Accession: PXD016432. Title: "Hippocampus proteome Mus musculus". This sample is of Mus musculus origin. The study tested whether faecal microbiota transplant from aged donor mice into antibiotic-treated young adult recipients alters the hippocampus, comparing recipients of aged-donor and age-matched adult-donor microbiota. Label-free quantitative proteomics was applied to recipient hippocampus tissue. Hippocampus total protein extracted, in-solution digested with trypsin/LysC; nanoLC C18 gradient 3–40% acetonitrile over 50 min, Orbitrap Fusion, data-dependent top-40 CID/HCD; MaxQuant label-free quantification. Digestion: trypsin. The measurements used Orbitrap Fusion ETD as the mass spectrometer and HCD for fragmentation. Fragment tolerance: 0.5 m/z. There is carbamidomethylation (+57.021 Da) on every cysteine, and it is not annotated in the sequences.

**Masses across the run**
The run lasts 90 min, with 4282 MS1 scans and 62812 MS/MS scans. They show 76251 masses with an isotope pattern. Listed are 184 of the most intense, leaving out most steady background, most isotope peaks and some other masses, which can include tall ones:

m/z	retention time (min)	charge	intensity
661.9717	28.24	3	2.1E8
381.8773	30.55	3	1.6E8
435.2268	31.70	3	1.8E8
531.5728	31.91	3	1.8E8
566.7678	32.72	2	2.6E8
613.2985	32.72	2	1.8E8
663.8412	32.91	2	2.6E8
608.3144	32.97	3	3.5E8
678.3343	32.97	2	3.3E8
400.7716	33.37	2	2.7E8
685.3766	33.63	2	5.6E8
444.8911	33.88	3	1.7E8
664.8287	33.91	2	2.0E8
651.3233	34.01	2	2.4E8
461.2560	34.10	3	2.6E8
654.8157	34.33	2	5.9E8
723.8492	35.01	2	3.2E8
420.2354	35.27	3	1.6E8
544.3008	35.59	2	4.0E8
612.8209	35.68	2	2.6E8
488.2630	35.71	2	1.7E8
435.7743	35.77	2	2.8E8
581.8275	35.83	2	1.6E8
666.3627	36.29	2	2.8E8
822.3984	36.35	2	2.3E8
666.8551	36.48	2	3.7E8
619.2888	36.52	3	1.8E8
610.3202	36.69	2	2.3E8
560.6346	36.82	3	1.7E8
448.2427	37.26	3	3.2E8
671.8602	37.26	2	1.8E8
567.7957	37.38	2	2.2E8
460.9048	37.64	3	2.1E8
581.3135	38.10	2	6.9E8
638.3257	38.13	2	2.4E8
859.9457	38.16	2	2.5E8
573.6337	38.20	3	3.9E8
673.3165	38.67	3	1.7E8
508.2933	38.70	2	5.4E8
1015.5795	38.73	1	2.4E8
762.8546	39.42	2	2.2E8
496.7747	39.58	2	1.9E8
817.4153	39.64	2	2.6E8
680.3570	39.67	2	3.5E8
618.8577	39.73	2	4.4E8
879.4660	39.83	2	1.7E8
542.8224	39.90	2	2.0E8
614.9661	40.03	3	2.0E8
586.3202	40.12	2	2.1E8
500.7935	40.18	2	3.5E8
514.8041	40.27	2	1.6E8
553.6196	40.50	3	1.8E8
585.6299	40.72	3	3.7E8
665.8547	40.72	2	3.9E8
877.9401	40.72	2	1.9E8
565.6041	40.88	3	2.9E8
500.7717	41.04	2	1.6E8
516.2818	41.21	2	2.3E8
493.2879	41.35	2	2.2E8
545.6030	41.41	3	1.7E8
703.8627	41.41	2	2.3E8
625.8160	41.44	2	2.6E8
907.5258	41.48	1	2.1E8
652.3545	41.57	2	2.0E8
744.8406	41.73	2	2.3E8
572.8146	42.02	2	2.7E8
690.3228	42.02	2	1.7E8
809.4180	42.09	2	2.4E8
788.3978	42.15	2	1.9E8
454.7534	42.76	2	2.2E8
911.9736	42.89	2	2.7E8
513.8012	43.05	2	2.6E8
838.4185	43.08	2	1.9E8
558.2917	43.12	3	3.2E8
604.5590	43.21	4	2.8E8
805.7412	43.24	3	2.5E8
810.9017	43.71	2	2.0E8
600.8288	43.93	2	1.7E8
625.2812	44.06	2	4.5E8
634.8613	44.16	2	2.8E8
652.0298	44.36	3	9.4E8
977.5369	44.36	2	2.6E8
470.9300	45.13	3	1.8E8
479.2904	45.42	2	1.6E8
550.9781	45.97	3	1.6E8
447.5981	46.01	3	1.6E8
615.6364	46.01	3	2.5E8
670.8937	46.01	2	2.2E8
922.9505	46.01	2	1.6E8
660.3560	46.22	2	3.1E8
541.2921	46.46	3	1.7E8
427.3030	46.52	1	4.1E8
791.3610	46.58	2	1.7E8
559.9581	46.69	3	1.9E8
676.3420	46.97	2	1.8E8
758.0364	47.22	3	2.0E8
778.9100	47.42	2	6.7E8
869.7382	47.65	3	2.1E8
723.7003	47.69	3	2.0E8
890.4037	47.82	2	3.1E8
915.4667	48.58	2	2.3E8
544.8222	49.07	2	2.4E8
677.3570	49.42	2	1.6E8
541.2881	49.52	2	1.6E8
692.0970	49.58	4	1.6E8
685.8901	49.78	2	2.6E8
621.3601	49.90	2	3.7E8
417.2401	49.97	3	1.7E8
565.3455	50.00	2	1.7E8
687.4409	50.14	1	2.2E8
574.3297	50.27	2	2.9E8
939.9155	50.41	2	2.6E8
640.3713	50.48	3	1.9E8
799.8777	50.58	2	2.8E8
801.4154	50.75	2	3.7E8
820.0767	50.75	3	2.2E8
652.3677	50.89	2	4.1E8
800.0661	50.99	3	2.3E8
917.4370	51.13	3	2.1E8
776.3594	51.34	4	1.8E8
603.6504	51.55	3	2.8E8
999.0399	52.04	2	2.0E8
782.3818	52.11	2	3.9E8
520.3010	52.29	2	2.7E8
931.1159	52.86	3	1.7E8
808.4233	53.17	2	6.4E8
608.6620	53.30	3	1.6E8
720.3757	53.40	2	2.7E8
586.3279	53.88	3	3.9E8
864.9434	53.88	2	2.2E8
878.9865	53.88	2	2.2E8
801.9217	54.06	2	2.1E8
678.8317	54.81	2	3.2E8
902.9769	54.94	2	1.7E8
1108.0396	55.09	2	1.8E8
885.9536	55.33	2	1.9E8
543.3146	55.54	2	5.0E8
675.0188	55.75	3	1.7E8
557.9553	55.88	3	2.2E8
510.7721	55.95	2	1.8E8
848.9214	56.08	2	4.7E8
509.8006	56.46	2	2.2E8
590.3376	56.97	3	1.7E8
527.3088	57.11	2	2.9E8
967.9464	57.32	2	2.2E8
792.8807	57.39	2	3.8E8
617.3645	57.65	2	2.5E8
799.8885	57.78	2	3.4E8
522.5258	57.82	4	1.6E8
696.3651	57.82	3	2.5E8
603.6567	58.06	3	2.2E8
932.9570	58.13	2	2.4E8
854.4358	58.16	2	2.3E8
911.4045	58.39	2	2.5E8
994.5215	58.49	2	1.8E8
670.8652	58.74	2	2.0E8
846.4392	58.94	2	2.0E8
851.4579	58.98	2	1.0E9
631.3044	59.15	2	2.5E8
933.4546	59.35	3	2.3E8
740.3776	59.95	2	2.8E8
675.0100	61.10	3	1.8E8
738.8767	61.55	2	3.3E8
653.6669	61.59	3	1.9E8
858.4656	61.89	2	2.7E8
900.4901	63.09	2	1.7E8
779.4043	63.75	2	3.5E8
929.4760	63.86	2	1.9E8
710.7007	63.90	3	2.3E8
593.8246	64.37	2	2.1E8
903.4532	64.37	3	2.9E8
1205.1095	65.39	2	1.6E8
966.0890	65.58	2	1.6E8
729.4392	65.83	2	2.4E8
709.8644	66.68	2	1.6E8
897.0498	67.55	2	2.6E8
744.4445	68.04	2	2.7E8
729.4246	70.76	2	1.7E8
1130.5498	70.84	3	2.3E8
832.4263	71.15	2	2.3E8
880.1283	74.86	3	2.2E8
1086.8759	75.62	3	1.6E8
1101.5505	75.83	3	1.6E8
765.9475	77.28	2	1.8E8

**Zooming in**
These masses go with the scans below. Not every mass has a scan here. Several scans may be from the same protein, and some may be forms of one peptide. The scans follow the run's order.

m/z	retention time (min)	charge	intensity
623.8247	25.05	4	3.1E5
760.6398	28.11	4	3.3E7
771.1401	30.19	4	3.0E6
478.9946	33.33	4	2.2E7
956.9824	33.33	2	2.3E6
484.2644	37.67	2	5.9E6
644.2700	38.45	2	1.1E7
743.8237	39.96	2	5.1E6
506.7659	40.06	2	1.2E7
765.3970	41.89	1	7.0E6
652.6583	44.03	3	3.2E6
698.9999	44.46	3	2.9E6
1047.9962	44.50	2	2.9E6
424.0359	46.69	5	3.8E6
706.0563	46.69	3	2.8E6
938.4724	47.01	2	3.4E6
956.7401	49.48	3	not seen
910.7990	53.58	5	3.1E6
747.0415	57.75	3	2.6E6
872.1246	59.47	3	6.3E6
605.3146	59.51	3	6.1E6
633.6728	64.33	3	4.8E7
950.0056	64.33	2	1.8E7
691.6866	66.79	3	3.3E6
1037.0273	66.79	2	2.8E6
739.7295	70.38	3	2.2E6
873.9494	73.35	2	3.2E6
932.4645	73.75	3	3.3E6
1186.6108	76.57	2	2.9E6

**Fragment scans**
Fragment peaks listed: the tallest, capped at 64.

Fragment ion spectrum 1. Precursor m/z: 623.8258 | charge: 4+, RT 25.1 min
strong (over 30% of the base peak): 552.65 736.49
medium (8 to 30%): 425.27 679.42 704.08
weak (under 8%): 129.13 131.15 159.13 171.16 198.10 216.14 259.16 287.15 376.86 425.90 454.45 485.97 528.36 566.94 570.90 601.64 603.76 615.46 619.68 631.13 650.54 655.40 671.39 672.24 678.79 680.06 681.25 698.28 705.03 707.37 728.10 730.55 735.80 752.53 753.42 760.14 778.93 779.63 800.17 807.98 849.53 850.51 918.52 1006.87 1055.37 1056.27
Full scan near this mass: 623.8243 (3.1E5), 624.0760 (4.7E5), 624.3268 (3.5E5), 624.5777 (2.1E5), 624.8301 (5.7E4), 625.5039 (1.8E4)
ID: ASGAPPGGQ(deam)QRQGPPQKPPGPAGPTR - 0.35; ASGAPPGGQQRQ(deam)GPPQKPPGPAGPTR - 0.25; ASGAPPGGQQ(deam)RQGPPQKPPGPAGPTR - 0.25; ASGAPPGGQQRQGPPQ(deam)KPPGPAGPTR - 0.05
Localization is not certain.
From: Synapsin-1 (Syn1, O88935)
Marked peaks (top candidate):
* 752.53 = y8
* 849.53 = y9
* 425.27 = y9++
* 1055.37 = y21++
* 704.08 = y21+++
* 736.49 = y22+++
* 778.93 = y24+++
* 216.14 = b3
* 287.15 = b4
* 198.10 = b3-H2O
* 753.42 = y8 isotope
* 850.51 = y9 isotope

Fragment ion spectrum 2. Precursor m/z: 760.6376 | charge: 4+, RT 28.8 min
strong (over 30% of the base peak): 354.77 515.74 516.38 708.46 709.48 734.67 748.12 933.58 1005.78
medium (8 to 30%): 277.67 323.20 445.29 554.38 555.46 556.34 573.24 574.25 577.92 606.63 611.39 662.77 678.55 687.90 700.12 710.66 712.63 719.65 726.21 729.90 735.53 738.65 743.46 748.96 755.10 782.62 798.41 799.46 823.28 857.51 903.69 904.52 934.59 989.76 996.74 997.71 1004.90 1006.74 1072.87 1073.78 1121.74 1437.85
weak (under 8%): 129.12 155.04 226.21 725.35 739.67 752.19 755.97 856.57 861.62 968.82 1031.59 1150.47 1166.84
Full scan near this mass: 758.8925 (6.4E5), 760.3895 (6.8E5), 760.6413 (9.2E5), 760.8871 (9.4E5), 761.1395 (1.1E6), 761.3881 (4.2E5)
ID: QTSQQPAGPPAQQRPPPQGGPPQ(deam)PGPGPQR - 0.40; QTSQQPAGPPAQQRPPPQGGPPQPGPGPQR picked at isotope +1 - 0.20; QTSQQPAGPPAQQRPPPQ(deam)GGPPQPGPGPQR - 0.10; QTSQQPAGPPAQ(deam)QRPPPQGGPPQPGPGPQR - 0.05
From: Synapsin-1 (Syn1, O88935), if the peptide is right
Marked peaks (top candidate):
* 554.38 = y5
* 277.67 = y5++
* 611.39 = y6
* 708.46 = y7
* 354.77 = y7++
* 934.59 = y9
* 1031.59 = y10
* 516.38 = y10++
* 734.67 = y15++
* 1121.74 = y22++
* 748.12 = y22+++
* 1150.47 = y23++
* 823.28 = y25+++
* 445.29 = b4
* 573.24 = b5
* 798.41 = b8
* 738.65 = b14++
* 1004.90 = b20++
* 1166.84 = b23++
* 725.35 = y15-H2O++
* 556.34 = b5-NH3
* 574.25 = b5 isotope
* 709.48 = y7 isotope
* 799.46 = b8 isotope

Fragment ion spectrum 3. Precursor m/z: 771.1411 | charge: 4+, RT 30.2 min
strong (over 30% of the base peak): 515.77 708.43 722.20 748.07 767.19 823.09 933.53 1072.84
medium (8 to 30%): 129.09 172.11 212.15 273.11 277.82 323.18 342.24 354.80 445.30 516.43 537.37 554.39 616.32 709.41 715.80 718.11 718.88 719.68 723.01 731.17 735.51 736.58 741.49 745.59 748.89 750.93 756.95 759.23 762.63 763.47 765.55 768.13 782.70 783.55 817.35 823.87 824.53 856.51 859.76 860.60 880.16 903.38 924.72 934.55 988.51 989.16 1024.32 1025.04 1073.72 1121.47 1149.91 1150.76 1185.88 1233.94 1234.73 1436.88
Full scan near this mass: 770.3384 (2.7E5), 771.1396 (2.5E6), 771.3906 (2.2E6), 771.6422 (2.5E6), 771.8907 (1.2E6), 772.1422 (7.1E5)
ID: (carb)-QTSQQPAGPPAQQRPPPQGGPPQPGPGPQR - 0.75
From: Synapsin-1 (Syn1, O88935), if the peptide is right
Marked peaks:
* 554.39 = y5
* 277.82 = y5++
* 708.43 = y7
* 354.80 = y7++
* 933.53 = y9
* 515.77 = y10++
* 782.70 = y16++
* 924.72 = y18++
* 988.51 = y19++
* 1024.32 = y20++
* 1072.84 = y21++
* 715.80 = y21+++
* 1121.47 = y22++
* 748.07 = y22+++
* 1149.91 = y23++
* 1233.94 = y25++
* 823.09 = y25+++
* 172.11 = b1
* 273.11 = b2
* 616.32 = b5
* 537.37 = y5-NH3
* 342.24 = b3-H2O
* 709.41 = y7 isotope
* 934.55 = y9 isotope

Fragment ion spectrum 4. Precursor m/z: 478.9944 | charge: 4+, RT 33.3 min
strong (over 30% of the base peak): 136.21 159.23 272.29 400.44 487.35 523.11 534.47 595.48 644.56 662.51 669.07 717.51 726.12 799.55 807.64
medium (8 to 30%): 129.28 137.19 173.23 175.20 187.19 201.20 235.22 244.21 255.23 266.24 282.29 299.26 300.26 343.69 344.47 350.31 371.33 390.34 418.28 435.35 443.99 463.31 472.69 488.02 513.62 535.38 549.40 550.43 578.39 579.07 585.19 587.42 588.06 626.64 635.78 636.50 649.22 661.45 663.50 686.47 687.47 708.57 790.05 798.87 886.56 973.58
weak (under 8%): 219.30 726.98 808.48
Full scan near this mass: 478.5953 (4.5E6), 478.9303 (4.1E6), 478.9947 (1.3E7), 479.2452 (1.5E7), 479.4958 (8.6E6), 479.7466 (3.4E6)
ID: ISVYYNEASSHKYVPR - 0.99
From: Tubulin beta-3 chain (Tubb3, Q9ERD7)
Marked peaks:
* 175.20 = y1
* 272.29 = y2
* 371.33 = y3
* 534.47 = y4
* 662.51 = y5
* 799.55 = y6
* 400.44 = y6++
* 886.56 = y7
* 443.99 = y7++
* 973.58 = y8
* 487.35 = y8++
* 523.11 = y9++
* 587.42 = y10++
* 644.56 = y11++
* 726.12 = y12++
* 807.64 = y13++
* 201.20 = b2
* 463.31 = b4
* 626.64 = b11++
* 255.23 = y2-NH3
* 282.29 = b3-H2O
* 173.23 = a2
* 435.35 = a4 or b7++
* 136.21 = imm. Y
* 535.38 = y4 isotope
* 663.50 = y5 isotope

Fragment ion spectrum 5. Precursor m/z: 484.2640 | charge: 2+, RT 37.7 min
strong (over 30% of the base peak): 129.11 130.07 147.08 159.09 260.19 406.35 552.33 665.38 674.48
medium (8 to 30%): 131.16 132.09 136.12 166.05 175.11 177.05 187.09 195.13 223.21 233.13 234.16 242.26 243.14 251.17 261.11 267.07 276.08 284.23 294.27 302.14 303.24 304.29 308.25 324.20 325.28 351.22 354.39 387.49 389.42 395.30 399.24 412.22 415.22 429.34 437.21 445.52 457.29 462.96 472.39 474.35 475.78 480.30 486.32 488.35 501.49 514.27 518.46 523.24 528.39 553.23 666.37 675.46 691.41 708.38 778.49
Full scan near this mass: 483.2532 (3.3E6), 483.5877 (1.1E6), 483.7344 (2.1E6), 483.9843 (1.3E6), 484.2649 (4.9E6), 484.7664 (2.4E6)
ID: (carb)-IHGEIDIK - 0.85
From: Synapsin-1 (Syn1, O88935)
Marked peaks:
* 147.08 = y1
* 260.19 = y2
* 488.35 = y4
* 674.48 = y6
* 406.35 = y7++
* 294.27 = b2
* 351.22 = b3
* 480.30 = b4
* 708.38 = b6
* 242.26 = y2-H2O
* 276.08 = b2-H2O
* 129.11 = a1
* 675.46 = y6 isotope

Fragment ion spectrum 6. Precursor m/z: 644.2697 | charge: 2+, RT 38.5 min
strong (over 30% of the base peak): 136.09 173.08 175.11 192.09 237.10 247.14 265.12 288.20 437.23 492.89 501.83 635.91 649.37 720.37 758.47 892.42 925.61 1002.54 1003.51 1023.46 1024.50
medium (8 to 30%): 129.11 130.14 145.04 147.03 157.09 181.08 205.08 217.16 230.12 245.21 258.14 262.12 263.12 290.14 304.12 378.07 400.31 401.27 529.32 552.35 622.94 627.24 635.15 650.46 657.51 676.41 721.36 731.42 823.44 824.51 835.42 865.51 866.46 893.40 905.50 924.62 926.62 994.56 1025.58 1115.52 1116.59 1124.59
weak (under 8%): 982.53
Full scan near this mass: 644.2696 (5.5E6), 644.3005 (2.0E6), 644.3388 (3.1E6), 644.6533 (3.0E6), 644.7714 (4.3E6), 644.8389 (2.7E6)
ID: YTMGDAPDFDR - 0.99
From: Glutathione S-transferase Mu 1 (Gstm1, P10649)
Marked peaks:
* 175.11 = y1
* 290.14 = y2
* 437.23 = y3
* 552.35 = y4
* 649.37 = y5
* 720.37 = y6
* 835.42 = y7
* 892.42 = y8
* 1023.46 = y9
* 1124.59 = y10
* 265.12 = b2
* 157.09 = y1-H2O
* 247.14 = b2-H2O
* 237.10 = a2
* 650.46 = y5 isotope
* 721.36 = y6 isotope
* 893.40 = y8 isotope
* 1024.50 = y9 isotope

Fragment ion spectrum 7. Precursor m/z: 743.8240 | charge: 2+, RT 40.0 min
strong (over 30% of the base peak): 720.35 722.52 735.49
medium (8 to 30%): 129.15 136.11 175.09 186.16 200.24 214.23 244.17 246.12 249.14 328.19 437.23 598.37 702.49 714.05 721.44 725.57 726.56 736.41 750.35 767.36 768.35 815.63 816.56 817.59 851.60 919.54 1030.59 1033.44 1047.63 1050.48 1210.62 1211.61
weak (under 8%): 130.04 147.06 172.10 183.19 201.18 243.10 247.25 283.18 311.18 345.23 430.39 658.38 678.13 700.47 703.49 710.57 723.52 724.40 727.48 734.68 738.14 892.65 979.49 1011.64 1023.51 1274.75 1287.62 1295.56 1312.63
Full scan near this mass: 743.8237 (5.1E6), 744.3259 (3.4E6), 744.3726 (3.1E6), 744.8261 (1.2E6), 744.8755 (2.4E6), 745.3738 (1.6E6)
Compared with scan 6, the neutral mass is about 199.11 Da heavier. The peaks in common include that scan's y1, y3, y6 and y9.
ID: (carb)-RYTMGDAPDFDR - 0.85
From: Glutathione S-transferase Mu 1 (Gstm1, P10649)
Marked peaks:
* 175.09 = y1
* 437.23 = y3
* 720.35 = y6
* 1023.51 = y9
* 1287.62 = y11
* 200.24 = b1
* 767.36 = b6
* 1050.48 = b9
* 1312.63 = b11
* 345.23 = b2-H2O
* 750.35 = b6-NH3
* 1033.44 = b9-NH3
* 1295.56 = b11-NH3
* 172.10 = a1
* 136.11 = imm. Y
* 721.44 = y6 isotope
* 768.35 = b6 isotope

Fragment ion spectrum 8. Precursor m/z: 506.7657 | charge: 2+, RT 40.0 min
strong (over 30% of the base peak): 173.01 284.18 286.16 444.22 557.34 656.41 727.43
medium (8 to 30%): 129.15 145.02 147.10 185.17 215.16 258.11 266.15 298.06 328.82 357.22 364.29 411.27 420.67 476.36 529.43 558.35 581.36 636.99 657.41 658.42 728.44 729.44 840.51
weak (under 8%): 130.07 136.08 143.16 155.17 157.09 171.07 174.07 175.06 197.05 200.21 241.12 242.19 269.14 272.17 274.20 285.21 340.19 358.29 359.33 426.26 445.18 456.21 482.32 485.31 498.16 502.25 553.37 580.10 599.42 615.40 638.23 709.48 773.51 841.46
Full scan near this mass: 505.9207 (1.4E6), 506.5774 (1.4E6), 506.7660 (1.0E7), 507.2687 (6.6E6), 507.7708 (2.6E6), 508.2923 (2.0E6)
ID: (carb)-EIAVLCHK - 0.90
From: Amphiphysin (Amph, Q7TQF7)
Marked peaks:
* 147.10 = y1
* 284.18 = y2
* 444.22 = y3
* 557.34 = y4
* 656.41 = y5
* 328.82 = y5++
* 727.43 = y6
* 364.29 = y6++
* 840.51 = y7
* 173.01 = b1
* 286.16 = b2
* 357.22 = b3
* 456.21 = b4
* 729.44 = b6
* 129.15 = y1-H2O
* 266.15 = y2-H2O
* 426.26 = y3-H2O
* 145.02 = a1
* 258.11 = a2
* 358.29 = b3 isotope
* 445.18 = y3 isotope
* 558.35 = y4 isotope
* 657.41 = y5 isotope
* 728.44 = y6 isotope
* 841.46 = y7 isotope

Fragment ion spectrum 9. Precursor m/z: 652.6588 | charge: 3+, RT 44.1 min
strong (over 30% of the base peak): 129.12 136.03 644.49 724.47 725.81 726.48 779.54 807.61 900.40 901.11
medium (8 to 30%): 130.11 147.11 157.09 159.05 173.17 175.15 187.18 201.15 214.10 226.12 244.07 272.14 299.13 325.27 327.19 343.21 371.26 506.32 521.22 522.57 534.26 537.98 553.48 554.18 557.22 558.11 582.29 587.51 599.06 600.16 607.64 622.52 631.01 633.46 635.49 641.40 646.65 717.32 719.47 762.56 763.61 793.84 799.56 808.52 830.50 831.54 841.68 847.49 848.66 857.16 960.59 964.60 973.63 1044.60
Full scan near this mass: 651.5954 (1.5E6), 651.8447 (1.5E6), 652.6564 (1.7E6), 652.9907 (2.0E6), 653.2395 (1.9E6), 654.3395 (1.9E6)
Compared with scan 4, this peptide measures about 43.01 Da heavier. Shared peaks include that scan's y3, y4, y6, y8, y10++, y11++, y12++ and y13++. Shifted by that mass: scan 4's b2 to 244.07, b4 to 506.32.
ID: (carb)-ISVYYNEASSHKYVPR - 0.90
From: Tubulin beta-3 chain (Tubb3, Q9ERD7)
Marked peaks:
* 175.15 = y1
* 272.14 = y2
* 371.26 = y3
* 534.26 = y4
* 799.56 = y6
* 973.63 = y8
* 1044.60 = y9
* 587.51 = y10++
* 644.49 = y11++
* 725.81 = y12++
* 807.61 = y13++
* 857.16 = y14++
* 900.40 = y15++
* 157.09 = b1
* 244.07 = b2
* 343.21 = b3
* 506.32 = b4
* 793.84 = b13++
* 226.12 = b2-H2O
* 129.12 = a1
* 325.27 = b3-H2O or y8+++
* 646.65 = parent-H2O+++
* 136.03 = imm. Y

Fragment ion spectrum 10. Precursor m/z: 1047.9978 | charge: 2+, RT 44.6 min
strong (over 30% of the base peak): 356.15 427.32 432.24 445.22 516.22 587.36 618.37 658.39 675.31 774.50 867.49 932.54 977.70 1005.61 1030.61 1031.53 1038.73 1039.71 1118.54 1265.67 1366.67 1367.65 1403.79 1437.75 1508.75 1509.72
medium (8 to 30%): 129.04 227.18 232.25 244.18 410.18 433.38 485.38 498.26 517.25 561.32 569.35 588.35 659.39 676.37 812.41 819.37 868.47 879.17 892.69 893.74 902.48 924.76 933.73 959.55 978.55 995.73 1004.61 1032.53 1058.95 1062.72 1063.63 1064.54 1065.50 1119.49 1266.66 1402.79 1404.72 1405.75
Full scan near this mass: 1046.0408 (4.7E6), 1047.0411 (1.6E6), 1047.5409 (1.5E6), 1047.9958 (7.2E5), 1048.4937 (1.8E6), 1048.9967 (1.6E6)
ID: (carb)-QTTAAAAATFSEQVGGGSGGAGR - 0.90
From: Synapsin-1 (Syn1, O88935)
Marked peaks:
* 232.25 = y2
* 561.32 = y7
* 618.37 = y8
* 675.31 = y9
* 774.50 = y10
* 902.48 = y11
* 1031.53 = y12
* 1118.54 = y13
* 1265.67 = y14
* 1366.67 = y15
* 1437.75 = y16
* 1508.75 = y17
* 445.22 = b4
* 516.22 = b5
* 587.36 = b6
* 658.39 = b7
* 977.70 = b10
* 1064.54 = b11
* 356.15 = b3-H2O
* 427.32 = b4-H2O
* 498.26 = b5-H2O
* 569.35 = b6-H2O
* 812.41 = b9-H2O
* 959.55 = b10-H2O
* 1402.79 = b14-H2O
* 1038.73 = parent-H2O++
* 517.25 = b5 isotope
* 588.35 = b6 isotope
* 659.39 = b7 isotope
* 676.37 = y9 isotope
* 978.55 = b10 isotope
* 1032.53 = y12 isotope
* 1065.50 = b11 isotope
* 1119.49 = y13 isotope
* 1266.66 = y14 isotope
* 1367.65 = y15 isotope
* 1509.72 = y17 isotope

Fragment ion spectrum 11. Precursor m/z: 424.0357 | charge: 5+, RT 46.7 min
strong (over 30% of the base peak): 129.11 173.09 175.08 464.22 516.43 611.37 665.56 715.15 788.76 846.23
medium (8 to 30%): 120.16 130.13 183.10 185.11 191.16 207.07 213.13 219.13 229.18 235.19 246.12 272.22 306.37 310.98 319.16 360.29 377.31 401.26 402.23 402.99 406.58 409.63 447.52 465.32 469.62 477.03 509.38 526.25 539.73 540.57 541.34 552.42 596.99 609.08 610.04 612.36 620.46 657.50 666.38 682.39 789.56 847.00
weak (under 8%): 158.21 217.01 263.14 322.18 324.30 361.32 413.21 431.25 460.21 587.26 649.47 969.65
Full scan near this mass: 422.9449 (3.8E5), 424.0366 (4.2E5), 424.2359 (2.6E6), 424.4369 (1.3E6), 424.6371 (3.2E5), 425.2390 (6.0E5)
ID: SLKPDFVLIRQHAFSMAR - 0.99
From: Synapsin-1 (Syn1, O88935)
Marked peaks:
* 175.08 = y1
* 246.12 = y2
* 377.31 = y3
* 464.22 = y4
* 611.37 = y5
* 306.37 = y5++
* 682.39 = y6
* 552.42 = y9++
* 609.08 = y10++
* 665.56 = y11++
* 715.15 = y12++
* 788.76 = y13++
* 526.25 = y13+++
* 846.23 = y14++
* 596.99 = y15+++
* 649.47 = b11++
* 158.21 = y1-NH3
* 229.18 = y2-NH3
* 183.10 = b2-H2O
* 173.09 = a2
* 120.16 = imm. F
* 465.32 = y4 isotope
* 612.36 = y5 isotope

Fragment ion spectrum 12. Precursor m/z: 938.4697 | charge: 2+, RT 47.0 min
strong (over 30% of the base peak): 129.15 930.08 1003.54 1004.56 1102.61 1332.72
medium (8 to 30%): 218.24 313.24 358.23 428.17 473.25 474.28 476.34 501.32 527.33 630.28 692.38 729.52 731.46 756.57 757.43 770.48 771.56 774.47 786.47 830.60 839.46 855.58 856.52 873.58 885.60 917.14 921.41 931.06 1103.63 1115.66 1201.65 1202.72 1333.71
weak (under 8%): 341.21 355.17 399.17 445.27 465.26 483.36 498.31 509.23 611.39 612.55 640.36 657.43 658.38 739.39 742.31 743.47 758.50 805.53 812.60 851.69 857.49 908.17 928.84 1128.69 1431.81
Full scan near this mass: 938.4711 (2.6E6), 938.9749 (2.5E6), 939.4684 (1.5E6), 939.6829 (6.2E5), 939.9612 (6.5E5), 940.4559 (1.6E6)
ID: K(carb)GESVMVVPTLSEEEAK - 0.45; (carb)-KGESVMVVPTLSEEEAK - 0.35
Localization is not certain.
From: Peroxiredoxin-6 (Prdx6, O08709)
Marked peaks (top candidate):
* 218.24 = y2
* 476.34 = y4
* 692.38 = y6
* 805.53 = y7
* 1003.54 = y9
* 1102.61 = y10
* 1201.65 = y11
* 1332.72 = y12
* 1431.81 = y13
* 358.23 = b3
* 445.27 = b4
* 774.47 = b7
* 873.58 = b8
* 129.15 = y1-H2O
* 341.21 = b3-NH3
* 428.17 = b4-NH3
* 527.33 = b5-NH3
* 657.43 = b6-H2O
* 757.43 = b7-NH3
* 856.52 = b8-NH3 or b16-H2O++
* 758.50 = b7-NH3 isotope
* 1004.56 = y9 isotope
* 1103.63 = y10 isotope
* 1202.72 = y11 isotope
* 1333.71 = y12 isotope

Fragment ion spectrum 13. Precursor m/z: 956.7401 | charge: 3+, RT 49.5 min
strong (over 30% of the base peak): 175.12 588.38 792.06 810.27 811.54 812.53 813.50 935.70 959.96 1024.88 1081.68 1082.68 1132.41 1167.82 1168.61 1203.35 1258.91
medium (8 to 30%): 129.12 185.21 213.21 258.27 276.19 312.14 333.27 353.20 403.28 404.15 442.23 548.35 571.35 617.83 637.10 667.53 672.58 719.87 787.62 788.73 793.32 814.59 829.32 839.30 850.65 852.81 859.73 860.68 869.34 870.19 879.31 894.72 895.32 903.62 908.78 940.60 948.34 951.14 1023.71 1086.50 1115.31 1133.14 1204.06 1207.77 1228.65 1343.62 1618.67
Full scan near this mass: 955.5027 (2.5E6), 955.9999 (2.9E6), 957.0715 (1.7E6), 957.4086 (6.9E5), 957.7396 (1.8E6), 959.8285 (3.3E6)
ID: MGFQAATDEEAVGFAHCDDLDFEHR - 0.99
From: Vesicular inhibitory amino acid transporter (Slc32a1, O35633)
Marked peaks:
* 175.12 = y1
* 312.14 = y2
* 588.38 = y4
* 1343.62 = y10
* 672.58 = y10++
* 1618.67 = y13
* 810.27 = y13++
* 859.73 = y14++
* 895.32 = y15++
* 1081.68 = y18++
* 1132.41 = y19++
* 1167.82 = y20++
* 1203.35 = y21++
* 571.35 = y4-NH3

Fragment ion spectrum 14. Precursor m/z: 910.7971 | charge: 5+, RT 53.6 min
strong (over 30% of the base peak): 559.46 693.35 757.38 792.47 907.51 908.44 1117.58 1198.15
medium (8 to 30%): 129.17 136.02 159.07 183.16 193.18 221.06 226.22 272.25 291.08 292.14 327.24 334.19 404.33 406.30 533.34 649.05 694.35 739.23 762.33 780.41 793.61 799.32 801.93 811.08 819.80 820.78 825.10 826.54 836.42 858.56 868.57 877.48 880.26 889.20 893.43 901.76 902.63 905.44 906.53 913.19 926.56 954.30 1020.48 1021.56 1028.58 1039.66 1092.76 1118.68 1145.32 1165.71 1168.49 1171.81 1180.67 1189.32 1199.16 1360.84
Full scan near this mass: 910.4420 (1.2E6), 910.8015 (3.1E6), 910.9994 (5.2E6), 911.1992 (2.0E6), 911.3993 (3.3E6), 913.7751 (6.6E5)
ID: GYIWN(deam)YGAIPQTWEDPGHSDKHTGCCGDNDPIDVCEIGSK - 0.65; GYIWNYGAIPQTWEDPGHSDKHTGCCGDNDPIDVCEIGSK picked at isotope +1 - 0.10
The 1 Da shift has two readings: isotope or deamidation.
From: Inorganic pyrophosphatase (Ppa1, Q9D819), if the peptide is right
Marked peaks (top candidate):
* 291.08 = y3
* 404.33 = y4
* 533.34 = y5
* 693.35 = y6
* 792.47 = y7
* 907.51 = y8
* 1020.48 = y9
* 1117.58 = y10
* 559.46 = y10++
* 1189.32 = y21++
* 221.06 = b2
* 334.19 = b3
* 926.56 = b8
* 1039.66 = b9
* 129.17 = y1-H2O
* 780.41 = b6-H2O
* 1021.56 = b9-H2O
* 193.18 = a2
* 1145.32 = b20++ or b30+++
* 136.02 = imm. Y
* 159.07 = imm. W
* 694.35 = y6 isotope
* 793.61 = y7 isotope
* 908.44 = y8 isotope
* 1118.68 = y10 isotope

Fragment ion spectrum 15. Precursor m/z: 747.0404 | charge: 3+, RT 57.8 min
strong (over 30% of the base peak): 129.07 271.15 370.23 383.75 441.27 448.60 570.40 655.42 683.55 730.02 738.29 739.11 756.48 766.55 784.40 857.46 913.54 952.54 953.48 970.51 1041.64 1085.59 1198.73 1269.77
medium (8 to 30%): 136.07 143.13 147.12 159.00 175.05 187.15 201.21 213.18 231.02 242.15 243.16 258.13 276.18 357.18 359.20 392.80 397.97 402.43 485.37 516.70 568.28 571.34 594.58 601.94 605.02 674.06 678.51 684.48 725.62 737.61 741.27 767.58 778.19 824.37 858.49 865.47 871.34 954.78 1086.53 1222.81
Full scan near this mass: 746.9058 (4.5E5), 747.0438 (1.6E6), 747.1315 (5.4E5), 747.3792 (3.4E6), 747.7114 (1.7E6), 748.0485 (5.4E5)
ID: (carb)-RIQEITEQLDITTSEYEK - 0.85
From: 60 kDa heat shock protein, mitochondrial (Hspd1, P63038)
Marked peaks:
* 147.12 = y1
* 276.18 = y2
* 568.28 = y4
* 655.42 = y5
* 756.48 = y6
* 857.46 = y7
* 970.51 = y8
* 1085.59 = y9
* 1198.73 = y10
* 441.27 = b3
* 570.40 = b4
* 683.55 = b5
* 392.80 = b6++
* 913.54 = b7
* 1041.64 = b8
* 1269.77 = b10
* 766.55 = b6-H2O
* 741.27 = parent-H2O+++
* 136.07 = imm. Y
* 571.34 = b4 isotope
* 684.48 = b5 isotope
* 767.58 = b6-H2O isotope
* 858.49 = y7 isotope
* 1086.53 = y9 isotope

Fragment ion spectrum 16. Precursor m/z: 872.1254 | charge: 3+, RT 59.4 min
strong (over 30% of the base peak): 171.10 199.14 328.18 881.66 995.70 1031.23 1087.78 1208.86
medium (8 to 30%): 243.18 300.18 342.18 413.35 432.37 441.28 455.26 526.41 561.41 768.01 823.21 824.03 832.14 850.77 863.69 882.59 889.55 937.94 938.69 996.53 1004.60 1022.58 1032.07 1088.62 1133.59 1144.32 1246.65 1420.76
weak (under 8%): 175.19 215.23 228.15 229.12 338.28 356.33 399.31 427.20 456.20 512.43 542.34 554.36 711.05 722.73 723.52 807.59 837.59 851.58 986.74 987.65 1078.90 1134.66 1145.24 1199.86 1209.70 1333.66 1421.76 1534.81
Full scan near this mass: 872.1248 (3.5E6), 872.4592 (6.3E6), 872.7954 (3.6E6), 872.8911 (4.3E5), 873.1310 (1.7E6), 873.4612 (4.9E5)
ID: VVELLADIVQNSSLEDSQIEKER - 0.99
From: Cytochrome b-c1 complex subunit 1, mitochondrial (Uqcrc1, Q9CZ13)
Marked peaks:
* 175.19 = y1
* 432.37 = y3
* 561.41 = y4
* 889.55 = y7
* 1004.60 = y8
* 1133.59 = y9
* 1246.65 = y10
* 1333.66 = y11
* 1420.76 = y12
* 711.05 = y12++
* 1534.81 = y13
* 768.01 = y13++
* 512.43 = y13+++
* 832.14 = y14++
* 881.66 = y15++
* 937.94 = y16++
* 995.70 = y17++
* 1031.23 = y18++
* 1087.78 = y19++
* 1144.32 = y20++
* 1208.86 = y21++
* 199.14 = b2
* 328.18 = b3
* 441.28 = b4
* 554.36 = b5
* 863.69 = b16++
* 171.10 = a2
* 300.18 = a3
* 413.35 = a4
* 526.41 = a5
* 1134.66 = y9 isotope
* 1421.76 = y12 isotope

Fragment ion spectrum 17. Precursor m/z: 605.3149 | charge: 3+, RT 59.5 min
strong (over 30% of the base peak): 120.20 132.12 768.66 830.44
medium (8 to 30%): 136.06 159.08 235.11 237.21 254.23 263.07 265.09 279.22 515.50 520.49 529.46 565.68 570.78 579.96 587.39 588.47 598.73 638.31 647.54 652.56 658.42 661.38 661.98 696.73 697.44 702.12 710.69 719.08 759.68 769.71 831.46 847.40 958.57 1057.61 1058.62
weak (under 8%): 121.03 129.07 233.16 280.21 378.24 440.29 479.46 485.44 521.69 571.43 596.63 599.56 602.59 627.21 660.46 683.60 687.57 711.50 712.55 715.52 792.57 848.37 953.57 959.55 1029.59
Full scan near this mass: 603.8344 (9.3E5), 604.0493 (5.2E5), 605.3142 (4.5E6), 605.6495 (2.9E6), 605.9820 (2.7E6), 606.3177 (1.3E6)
ID: RPWFAGDKVTYVDFL - 0.99
From: Glutathione S-transferase Mu 1 (Gstm1, P10649) (or a close relative)
Marked peaks:
* 132.12 = y1
* 279.22 = y2
* 254.23 = b2
* 440.29 = b3
* 587.39 = b4
* 658.42 = b5
* 715.52 = b6
* 830.44 = b7
* 958.57 = b8
* 1057.61 = b9
* 529.46 = b9++
* 579.96 = b10++
* 661.38 = b11++
* 768.66 = b13++
* 638.31 = y5-H2O
* 237.21 = b2-NH3
* 697.44 = b6-H2O
* 520.49 = b9-H2O++
* 652.56 = b11-H2O++
* 702.12 = b12-H2O++
* 129.07 = a1
* 120.20 = imm. F
* 136.06 = imm. Y
* 159.08 = imm. W
* 831.46 = b7 isotope
* 959.55 = b8 isotope
* 1058.62 = b9 isotope

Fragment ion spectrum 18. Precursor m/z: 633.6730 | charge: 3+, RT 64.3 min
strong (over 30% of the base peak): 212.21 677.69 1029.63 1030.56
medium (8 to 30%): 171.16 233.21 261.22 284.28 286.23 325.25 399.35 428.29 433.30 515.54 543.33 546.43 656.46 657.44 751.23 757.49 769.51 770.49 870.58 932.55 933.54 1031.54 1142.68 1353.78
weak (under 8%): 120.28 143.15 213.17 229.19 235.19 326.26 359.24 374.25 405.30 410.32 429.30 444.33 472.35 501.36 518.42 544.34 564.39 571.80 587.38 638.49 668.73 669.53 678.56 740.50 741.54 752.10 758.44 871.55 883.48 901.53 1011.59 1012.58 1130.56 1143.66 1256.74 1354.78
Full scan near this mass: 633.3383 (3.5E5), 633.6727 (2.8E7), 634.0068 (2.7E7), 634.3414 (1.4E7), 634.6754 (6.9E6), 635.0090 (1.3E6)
ID: LGLDFPNLPYLIDGSHK - 0.99
From: Glutathione S-transferase Mu 1 (Gstm1, P10649) (or a close relative)
Marked peaks:
* 428.29 = y4
* 543.33 = y5
* 656.46 = y6
* 769.51 = y7
* 932.55 = y8
* 1029.63 = y9
* 515.54 = y9++
* 1142.68 = y10
* 1256.74 = y11
* 1353.78 = y12
* 677.69 = y12++
* 751.23 = y13++
* 171.16 = b2
* 399.35 = b4
* 546.43 = b5
* 757.49 = b7
* 870.58 = b8
* 1130.56 = b10
* 410.32 = y4-H2O
* 638.49 = y6-H2O
* 1011.59 = y9-H2O
* 740.50 = b7-NH3
* 518.42 = a5
* 284.28 = y2 or b3
* 120.28 = imm. F
* 429.30 = y4 isotope
* 544.34 = y5 isotope
* 657.44 = y6 isotope
* 741.54 = b7-NH3 isotope
* 758.44 = b7 isotope
* 770.49 = y7 isotope
* 871.55 = b8 isotope
* 933.54 = y8 isotope
* 1030.56 = y9 isotope
* 1143.66 = y10 isotope
* 1354.78 = y12 isotope

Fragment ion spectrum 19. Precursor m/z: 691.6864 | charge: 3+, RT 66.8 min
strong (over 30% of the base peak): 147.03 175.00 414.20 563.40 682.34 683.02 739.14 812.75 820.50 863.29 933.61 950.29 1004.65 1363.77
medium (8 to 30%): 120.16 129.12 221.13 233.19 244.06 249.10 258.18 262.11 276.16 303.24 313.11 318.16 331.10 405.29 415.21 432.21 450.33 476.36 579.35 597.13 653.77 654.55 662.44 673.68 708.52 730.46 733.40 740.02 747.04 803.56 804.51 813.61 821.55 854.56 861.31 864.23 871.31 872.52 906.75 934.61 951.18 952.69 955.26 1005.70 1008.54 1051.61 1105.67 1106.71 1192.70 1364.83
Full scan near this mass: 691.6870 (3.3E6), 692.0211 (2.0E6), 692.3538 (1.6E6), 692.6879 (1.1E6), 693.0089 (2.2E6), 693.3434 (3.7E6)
ID: (carb)-MSSTFIGNSTAIQELFKR - 0.85
From: Tubulin beta-3 chain (Tubb3, Q9ERD7)
Marked peaks:
* 303.24 = y2
* 450.33 = y3
* 563.40 = y4
* 820.50 = y6
* 933.61 = y7
* 1004.65 = y8
* 1105.67 = y9
* 1192.70 = y10
* 653.77 = y11++
* 1363.77 = y12
* 739.14 = y13++
* 863.29 = y15++
* 906.75 = y16++
* 175.00 = b1
* 262.11 = b2
* 244.06 = b2-H2O
* 331.10 = b3-H2O
* 579.35 = b5-H2O
* 747.04 = b14-H2O++
* 147.03 = a1
* 432.21 = b4-H2O or y3-H2O
* 597.13 = y10++ or b5
* 682.34 = y12++ or b13-H2O++
* 812.75 = y14++ or b15++
* 950.29 = y17++ or b17++
* 120.16 = imm. F
* 821.55 = y6 isotope
* 934.61 = y7 isotope
* 1005.70 = y8 isotope
* 1106.71 = y9 isotope
* 1364.83 = y12 isotope

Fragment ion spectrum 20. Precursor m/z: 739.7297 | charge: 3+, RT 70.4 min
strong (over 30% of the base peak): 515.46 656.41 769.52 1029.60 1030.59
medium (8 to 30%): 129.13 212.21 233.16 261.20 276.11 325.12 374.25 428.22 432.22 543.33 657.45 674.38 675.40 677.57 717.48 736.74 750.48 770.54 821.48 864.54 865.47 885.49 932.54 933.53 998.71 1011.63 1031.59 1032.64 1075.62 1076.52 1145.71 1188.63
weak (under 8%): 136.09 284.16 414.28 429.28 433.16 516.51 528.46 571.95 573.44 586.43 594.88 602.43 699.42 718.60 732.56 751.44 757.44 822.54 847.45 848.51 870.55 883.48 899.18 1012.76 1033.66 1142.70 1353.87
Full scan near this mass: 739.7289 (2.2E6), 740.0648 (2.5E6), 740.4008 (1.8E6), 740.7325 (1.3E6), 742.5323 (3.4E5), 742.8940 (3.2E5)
ID: (carb)-FKLGLDFPNLPYLIDGSHK - 0.35
From: Glutathione S-transferase Mu 1 (Gstm1, P10649) (or a close relative), if the peptide is right
Marked peaks:
* 284.16 = y2
* 428.22 = y4
* 543.33 = y5
* 656.41 = y6
* 769.52 = y7
* 932.54 = y8
* 1029.60 = y9
* 515.46 = y9++
* 1142.70 = y10
* 571.95 = y10++
* 1353.87 = y12
* 677.57 = y12++
* 432.22 = b3
* 602.43 = b5
* 717.48 = b6
* 864.54 = b7
* 1075.62 = b9
* 1188.63 = b10
* 594.88 = b10++
* 129.13 = y1-H2O
* 1011.63 = y9-H2O
* 414.28 = b3-H2O
* 699.42 = b6-H2O
* 847.45 = b7-NH3
* 136.09 = imm. Y
* 429.28 = y4 isotope
* 657.45 = y6 isotope
* 770.54 = y7 isotope
* 865.47 = b7 isotope
* 933.53 = y8 isotope
* 1012.76 = y9-H2O isotope
* 1030.59 = y9 isotope
* 1076.52 = b9 isotope

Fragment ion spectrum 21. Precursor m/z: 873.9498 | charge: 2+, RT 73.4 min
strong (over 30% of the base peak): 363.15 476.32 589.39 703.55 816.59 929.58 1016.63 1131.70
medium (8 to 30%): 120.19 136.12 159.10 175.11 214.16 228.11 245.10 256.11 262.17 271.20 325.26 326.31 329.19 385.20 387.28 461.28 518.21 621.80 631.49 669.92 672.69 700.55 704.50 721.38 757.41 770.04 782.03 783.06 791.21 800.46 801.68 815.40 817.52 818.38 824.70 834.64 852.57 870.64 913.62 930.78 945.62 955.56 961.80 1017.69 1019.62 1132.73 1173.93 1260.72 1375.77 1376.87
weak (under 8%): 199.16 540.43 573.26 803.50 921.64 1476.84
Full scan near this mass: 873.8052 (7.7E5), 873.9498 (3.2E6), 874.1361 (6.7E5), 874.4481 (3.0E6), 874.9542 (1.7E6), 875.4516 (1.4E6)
ID: (carb)-GLGTDEDSILNLLTSR - 0.85
From: Annexin A5 (Anxa5, P48036)
Marked peaks:
* 175.11 = y1
* 262.17 = y2
* 363.15 = y3
* 476.32 = y4
* 589.39 = y5
* 703.55 = y6
* 816.59 = y7
* 929.58 = y8
* 1016.63 = y9
* 1131.70 = y10
* 1260.72 = y11
* 1375.77 = y12
* 1476.84 = y13
* 214.16 = b2
* 271.20 = b3
* 818.38 = b8
* 245.10 = y2-NH3
* 704.50 = y6 isotope
* 817.52 = y7 isotope
* 1017.69 = y9 isotope
* 1132.73 = y10 isotope
* 1376.87 = y12 isotope

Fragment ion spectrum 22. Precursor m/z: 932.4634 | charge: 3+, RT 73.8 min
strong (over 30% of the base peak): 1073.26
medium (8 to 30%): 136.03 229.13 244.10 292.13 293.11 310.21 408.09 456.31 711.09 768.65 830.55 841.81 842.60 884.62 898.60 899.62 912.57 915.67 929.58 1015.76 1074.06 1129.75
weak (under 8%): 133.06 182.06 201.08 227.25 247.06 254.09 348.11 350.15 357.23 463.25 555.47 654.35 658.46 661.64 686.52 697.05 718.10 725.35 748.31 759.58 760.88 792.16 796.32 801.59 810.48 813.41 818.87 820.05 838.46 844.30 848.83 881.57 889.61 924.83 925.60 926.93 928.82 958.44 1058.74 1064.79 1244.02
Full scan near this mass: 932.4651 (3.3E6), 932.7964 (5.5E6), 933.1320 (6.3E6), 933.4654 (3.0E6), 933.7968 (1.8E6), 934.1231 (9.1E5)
Against scan 17, this peptide measures about 981.45 Da heavier. Recurring here: scan 17's b2, b5, b7, b8, b11++ and b13++.
ID: RPWFAGDKVTYVDFLAYDILDQY - 0.99
From: Glutathione S-transferase Mu 1 (Gstm1, P10649) (or a close relative)
Marked peaks:
* 182.06 = y1
* 310.21 = y2
* 929.58 = y7
* 254.09 = b2
* 658.46 = b5
* 830.55 = b7
* 958.44 = b8
* 661.64 = b11++
* 711.09 = b12++
* 768.65 = b13++
* 841.81 = b14++
* 898.60 = b15++
* 1015.76 = b17++
* 1073.26 = b18++
* 1129.75 = b19++
* 1244.02 = b21++
* 292.13 = y2-H2O
* 293.11 = y2-NH3
* 912.57 = y7-NH3
* 813.41 = b7-NH3
* 136.03 = imm. Y

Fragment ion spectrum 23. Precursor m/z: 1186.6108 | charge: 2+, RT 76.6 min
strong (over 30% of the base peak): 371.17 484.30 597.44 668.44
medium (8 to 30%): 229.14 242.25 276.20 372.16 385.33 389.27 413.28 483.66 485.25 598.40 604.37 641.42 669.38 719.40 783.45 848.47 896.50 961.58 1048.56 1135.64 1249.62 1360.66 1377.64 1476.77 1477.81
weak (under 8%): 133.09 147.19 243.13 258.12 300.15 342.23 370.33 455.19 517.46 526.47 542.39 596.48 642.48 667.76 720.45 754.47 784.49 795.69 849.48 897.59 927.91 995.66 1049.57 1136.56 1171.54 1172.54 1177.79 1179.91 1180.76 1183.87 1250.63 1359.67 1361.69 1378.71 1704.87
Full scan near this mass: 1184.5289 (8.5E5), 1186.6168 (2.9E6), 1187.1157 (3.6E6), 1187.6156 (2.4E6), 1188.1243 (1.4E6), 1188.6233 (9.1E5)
ID: (carb)-VVELLADIVQNSSLEDSQIEK - 0.90
From: Cytochrome b-c1 complex subunit 1, mitochondrial (Uqcrc1, Q9CZ13)
Marked peaks:
* 147.19 = y1
* 276.20 = y2
* 389.27 = y3
* 517.46 = y4
* 604.37 = y5
* 719.40 = y6
* 848.47 = y7
* 961.58 = y8
* 1048.56 = y9
* 1135.64 = y10
* 1249.62 = y11
* 1377.64 = y12
* 1476.77 = y13
* 795.69 = y14++
* 1704.87 = y15
* 242.25 = b2
* 371.17 = b3
* 484.30 = b4
* 597.44 = b5
* 668.44 = b6
* 783.45 = b7
* 896.50 = b8
* 995.66 = b9
* 258.12 = y2-H2O
* 1359.67 = y12-H2O
* 1360.66 = y12-NH3
* 1177.79 = parent-H2O++
* 372.16 = b3 isotope
* 485.25 = b4 isotope
* 598.40 = b5 isotope
* 669.38 = b6 isotope
* 720.45 = y6 isotope
* 784.49 = b7 isotope
* 849.48 = y7 isotope
* 897.59 = b8 isotope
* 1049.57 = y9 isotope
* 1136.56 = y10 isotope
* 1250.63 = y11 isotope
* 1361.69 = y12-NH3 isotope
* 1378.71 = y12 isotope
* 1477.81 = y13 isotope

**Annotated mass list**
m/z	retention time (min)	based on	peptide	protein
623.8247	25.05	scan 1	ASGAPPGGQ(deam)QRQGPPQKPPGPAGPTR (site uncertain)	Syn1
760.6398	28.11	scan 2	QTSQQPAGPPAQQRPPPQGGPPQ(deam)PGPGPQR (only a guess)	Syn1, if the peptide is right
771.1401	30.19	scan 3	(carb)-QTSQQPAGPPAQQRPPPQGGPPQPGPGPQR (uncertain)	Syn1, if the peptide is right
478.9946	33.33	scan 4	ISVYYNEASSHKYVPR	Tubb3
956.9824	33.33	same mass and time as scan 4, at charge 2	ISVYYNEASSHKYVPR	Tubb3
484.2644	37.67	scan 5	(carb)-IHGEIDIK	Syn1
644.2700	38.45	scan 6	YTMGDAPDFDR	Gstm1
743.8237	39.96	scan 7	(carb)-RYTMGDAPDFDR	Gstm1
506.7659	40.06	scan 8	(carb)-EIAVLCHK	Amph
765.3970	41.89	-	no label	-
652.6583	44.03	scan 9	(carb)-ISVYYNEASSHKYVPR	Tubb3
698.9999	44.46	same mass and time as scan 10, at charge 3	(carb)-QTTAAAAATFSEQVGGGSGGAGR	Syn1
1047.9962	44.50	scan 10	(carb)-QTTAAAAATFSEQVGGGSGGAGR	Syn1
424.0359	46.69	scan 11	SLKPDFVLIRQHAFSMAR	Syn1
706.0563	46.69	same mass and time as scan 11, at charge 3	SLKPDFVLIRQHAFSMAR	Syn1
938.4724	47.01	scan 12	K(carb)GESVMVVPTLSEEEAK (site uncertain)	Prdx6
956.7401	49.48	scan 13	MGFQAATDEEAVGFAHCDDLDFEHR	Slc32a1
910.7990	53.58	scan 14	GYIWN(deam)YGAIPQTWEDPGHSDKHTGCCGDNDPIDVCEIGSK (uncertain)	Ppa1, if the peptide is right
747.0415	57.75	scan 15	(carb)-RIQEITEQLDITTSEYEK	Hspd1
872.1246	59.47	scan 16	VVELLADIVQNSSLEDSQIEKER	Uqcrc1
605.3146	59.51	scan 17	RPWFAGDKVTYVDFL	Gstm1 (or a close relative)
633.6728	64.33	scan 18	LGLDFPNLPYLIDGSHK	Gstm1 (or a close relative)
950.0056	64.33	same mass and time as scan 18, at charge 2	LGLDFPNLPYLIDGSHK	Gstm1 (or a close relative)
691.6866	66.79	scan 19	(carb)-MSSTFIGNSTAIQELFKR	Tubb3
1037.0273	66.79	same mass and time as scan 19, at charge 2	(carb)-MSSTFIGNSTAIQELFKR	Tubb3
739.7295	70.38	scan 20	(carb)-FKLGLDFPNLPYLIDGSHK (only a guess)	Gstm1 (or a close relative), if the peptide is right
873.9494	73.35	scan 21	(carb)-GLGTDEDSILNLLTSR	Anxa5
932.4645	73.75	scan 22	RPWFAGDKVTYVDFLAYDILDQY	Gstm1 (or a close relative)
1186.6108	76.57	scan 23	(carb)-VVELLADIVQNSSLEDSQIEK	Uqcrc1

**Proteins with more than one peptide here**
- Scans 1, 5, 10 and 11: 4 peptides of Synapsin-1 (Syn1, O88935). These scans cover residues 86-108, 135-142, 177-194 and 577-602 of its 706 residues. Scans 2 and 3 may belong here too.
- Scans 4, 9 and 19: 2 peptides of Tubulin beta-3 chain (Tubb3, Q9ERD7). These scans cover residues 47-62 and 363-380 of its 450 residues.
- Scans 6, 7, 17, 18 and 22: 5 peptides of Glutathione S-transferase Mu 1 (Gstm1, P10649). These scans cover residues 32-43, 53-69 and 145-167 of its 218 residues. 3 of the peptides could also come from a close relative. Scan 20 may belong here too.
- Scans 16 and 23: 2 peptides of Cytochrome b-c1 complex subunit 1, mitochondrial (Uqcrc1, Q9CZ13). These scans cover residues 143-165 of its 480 residues.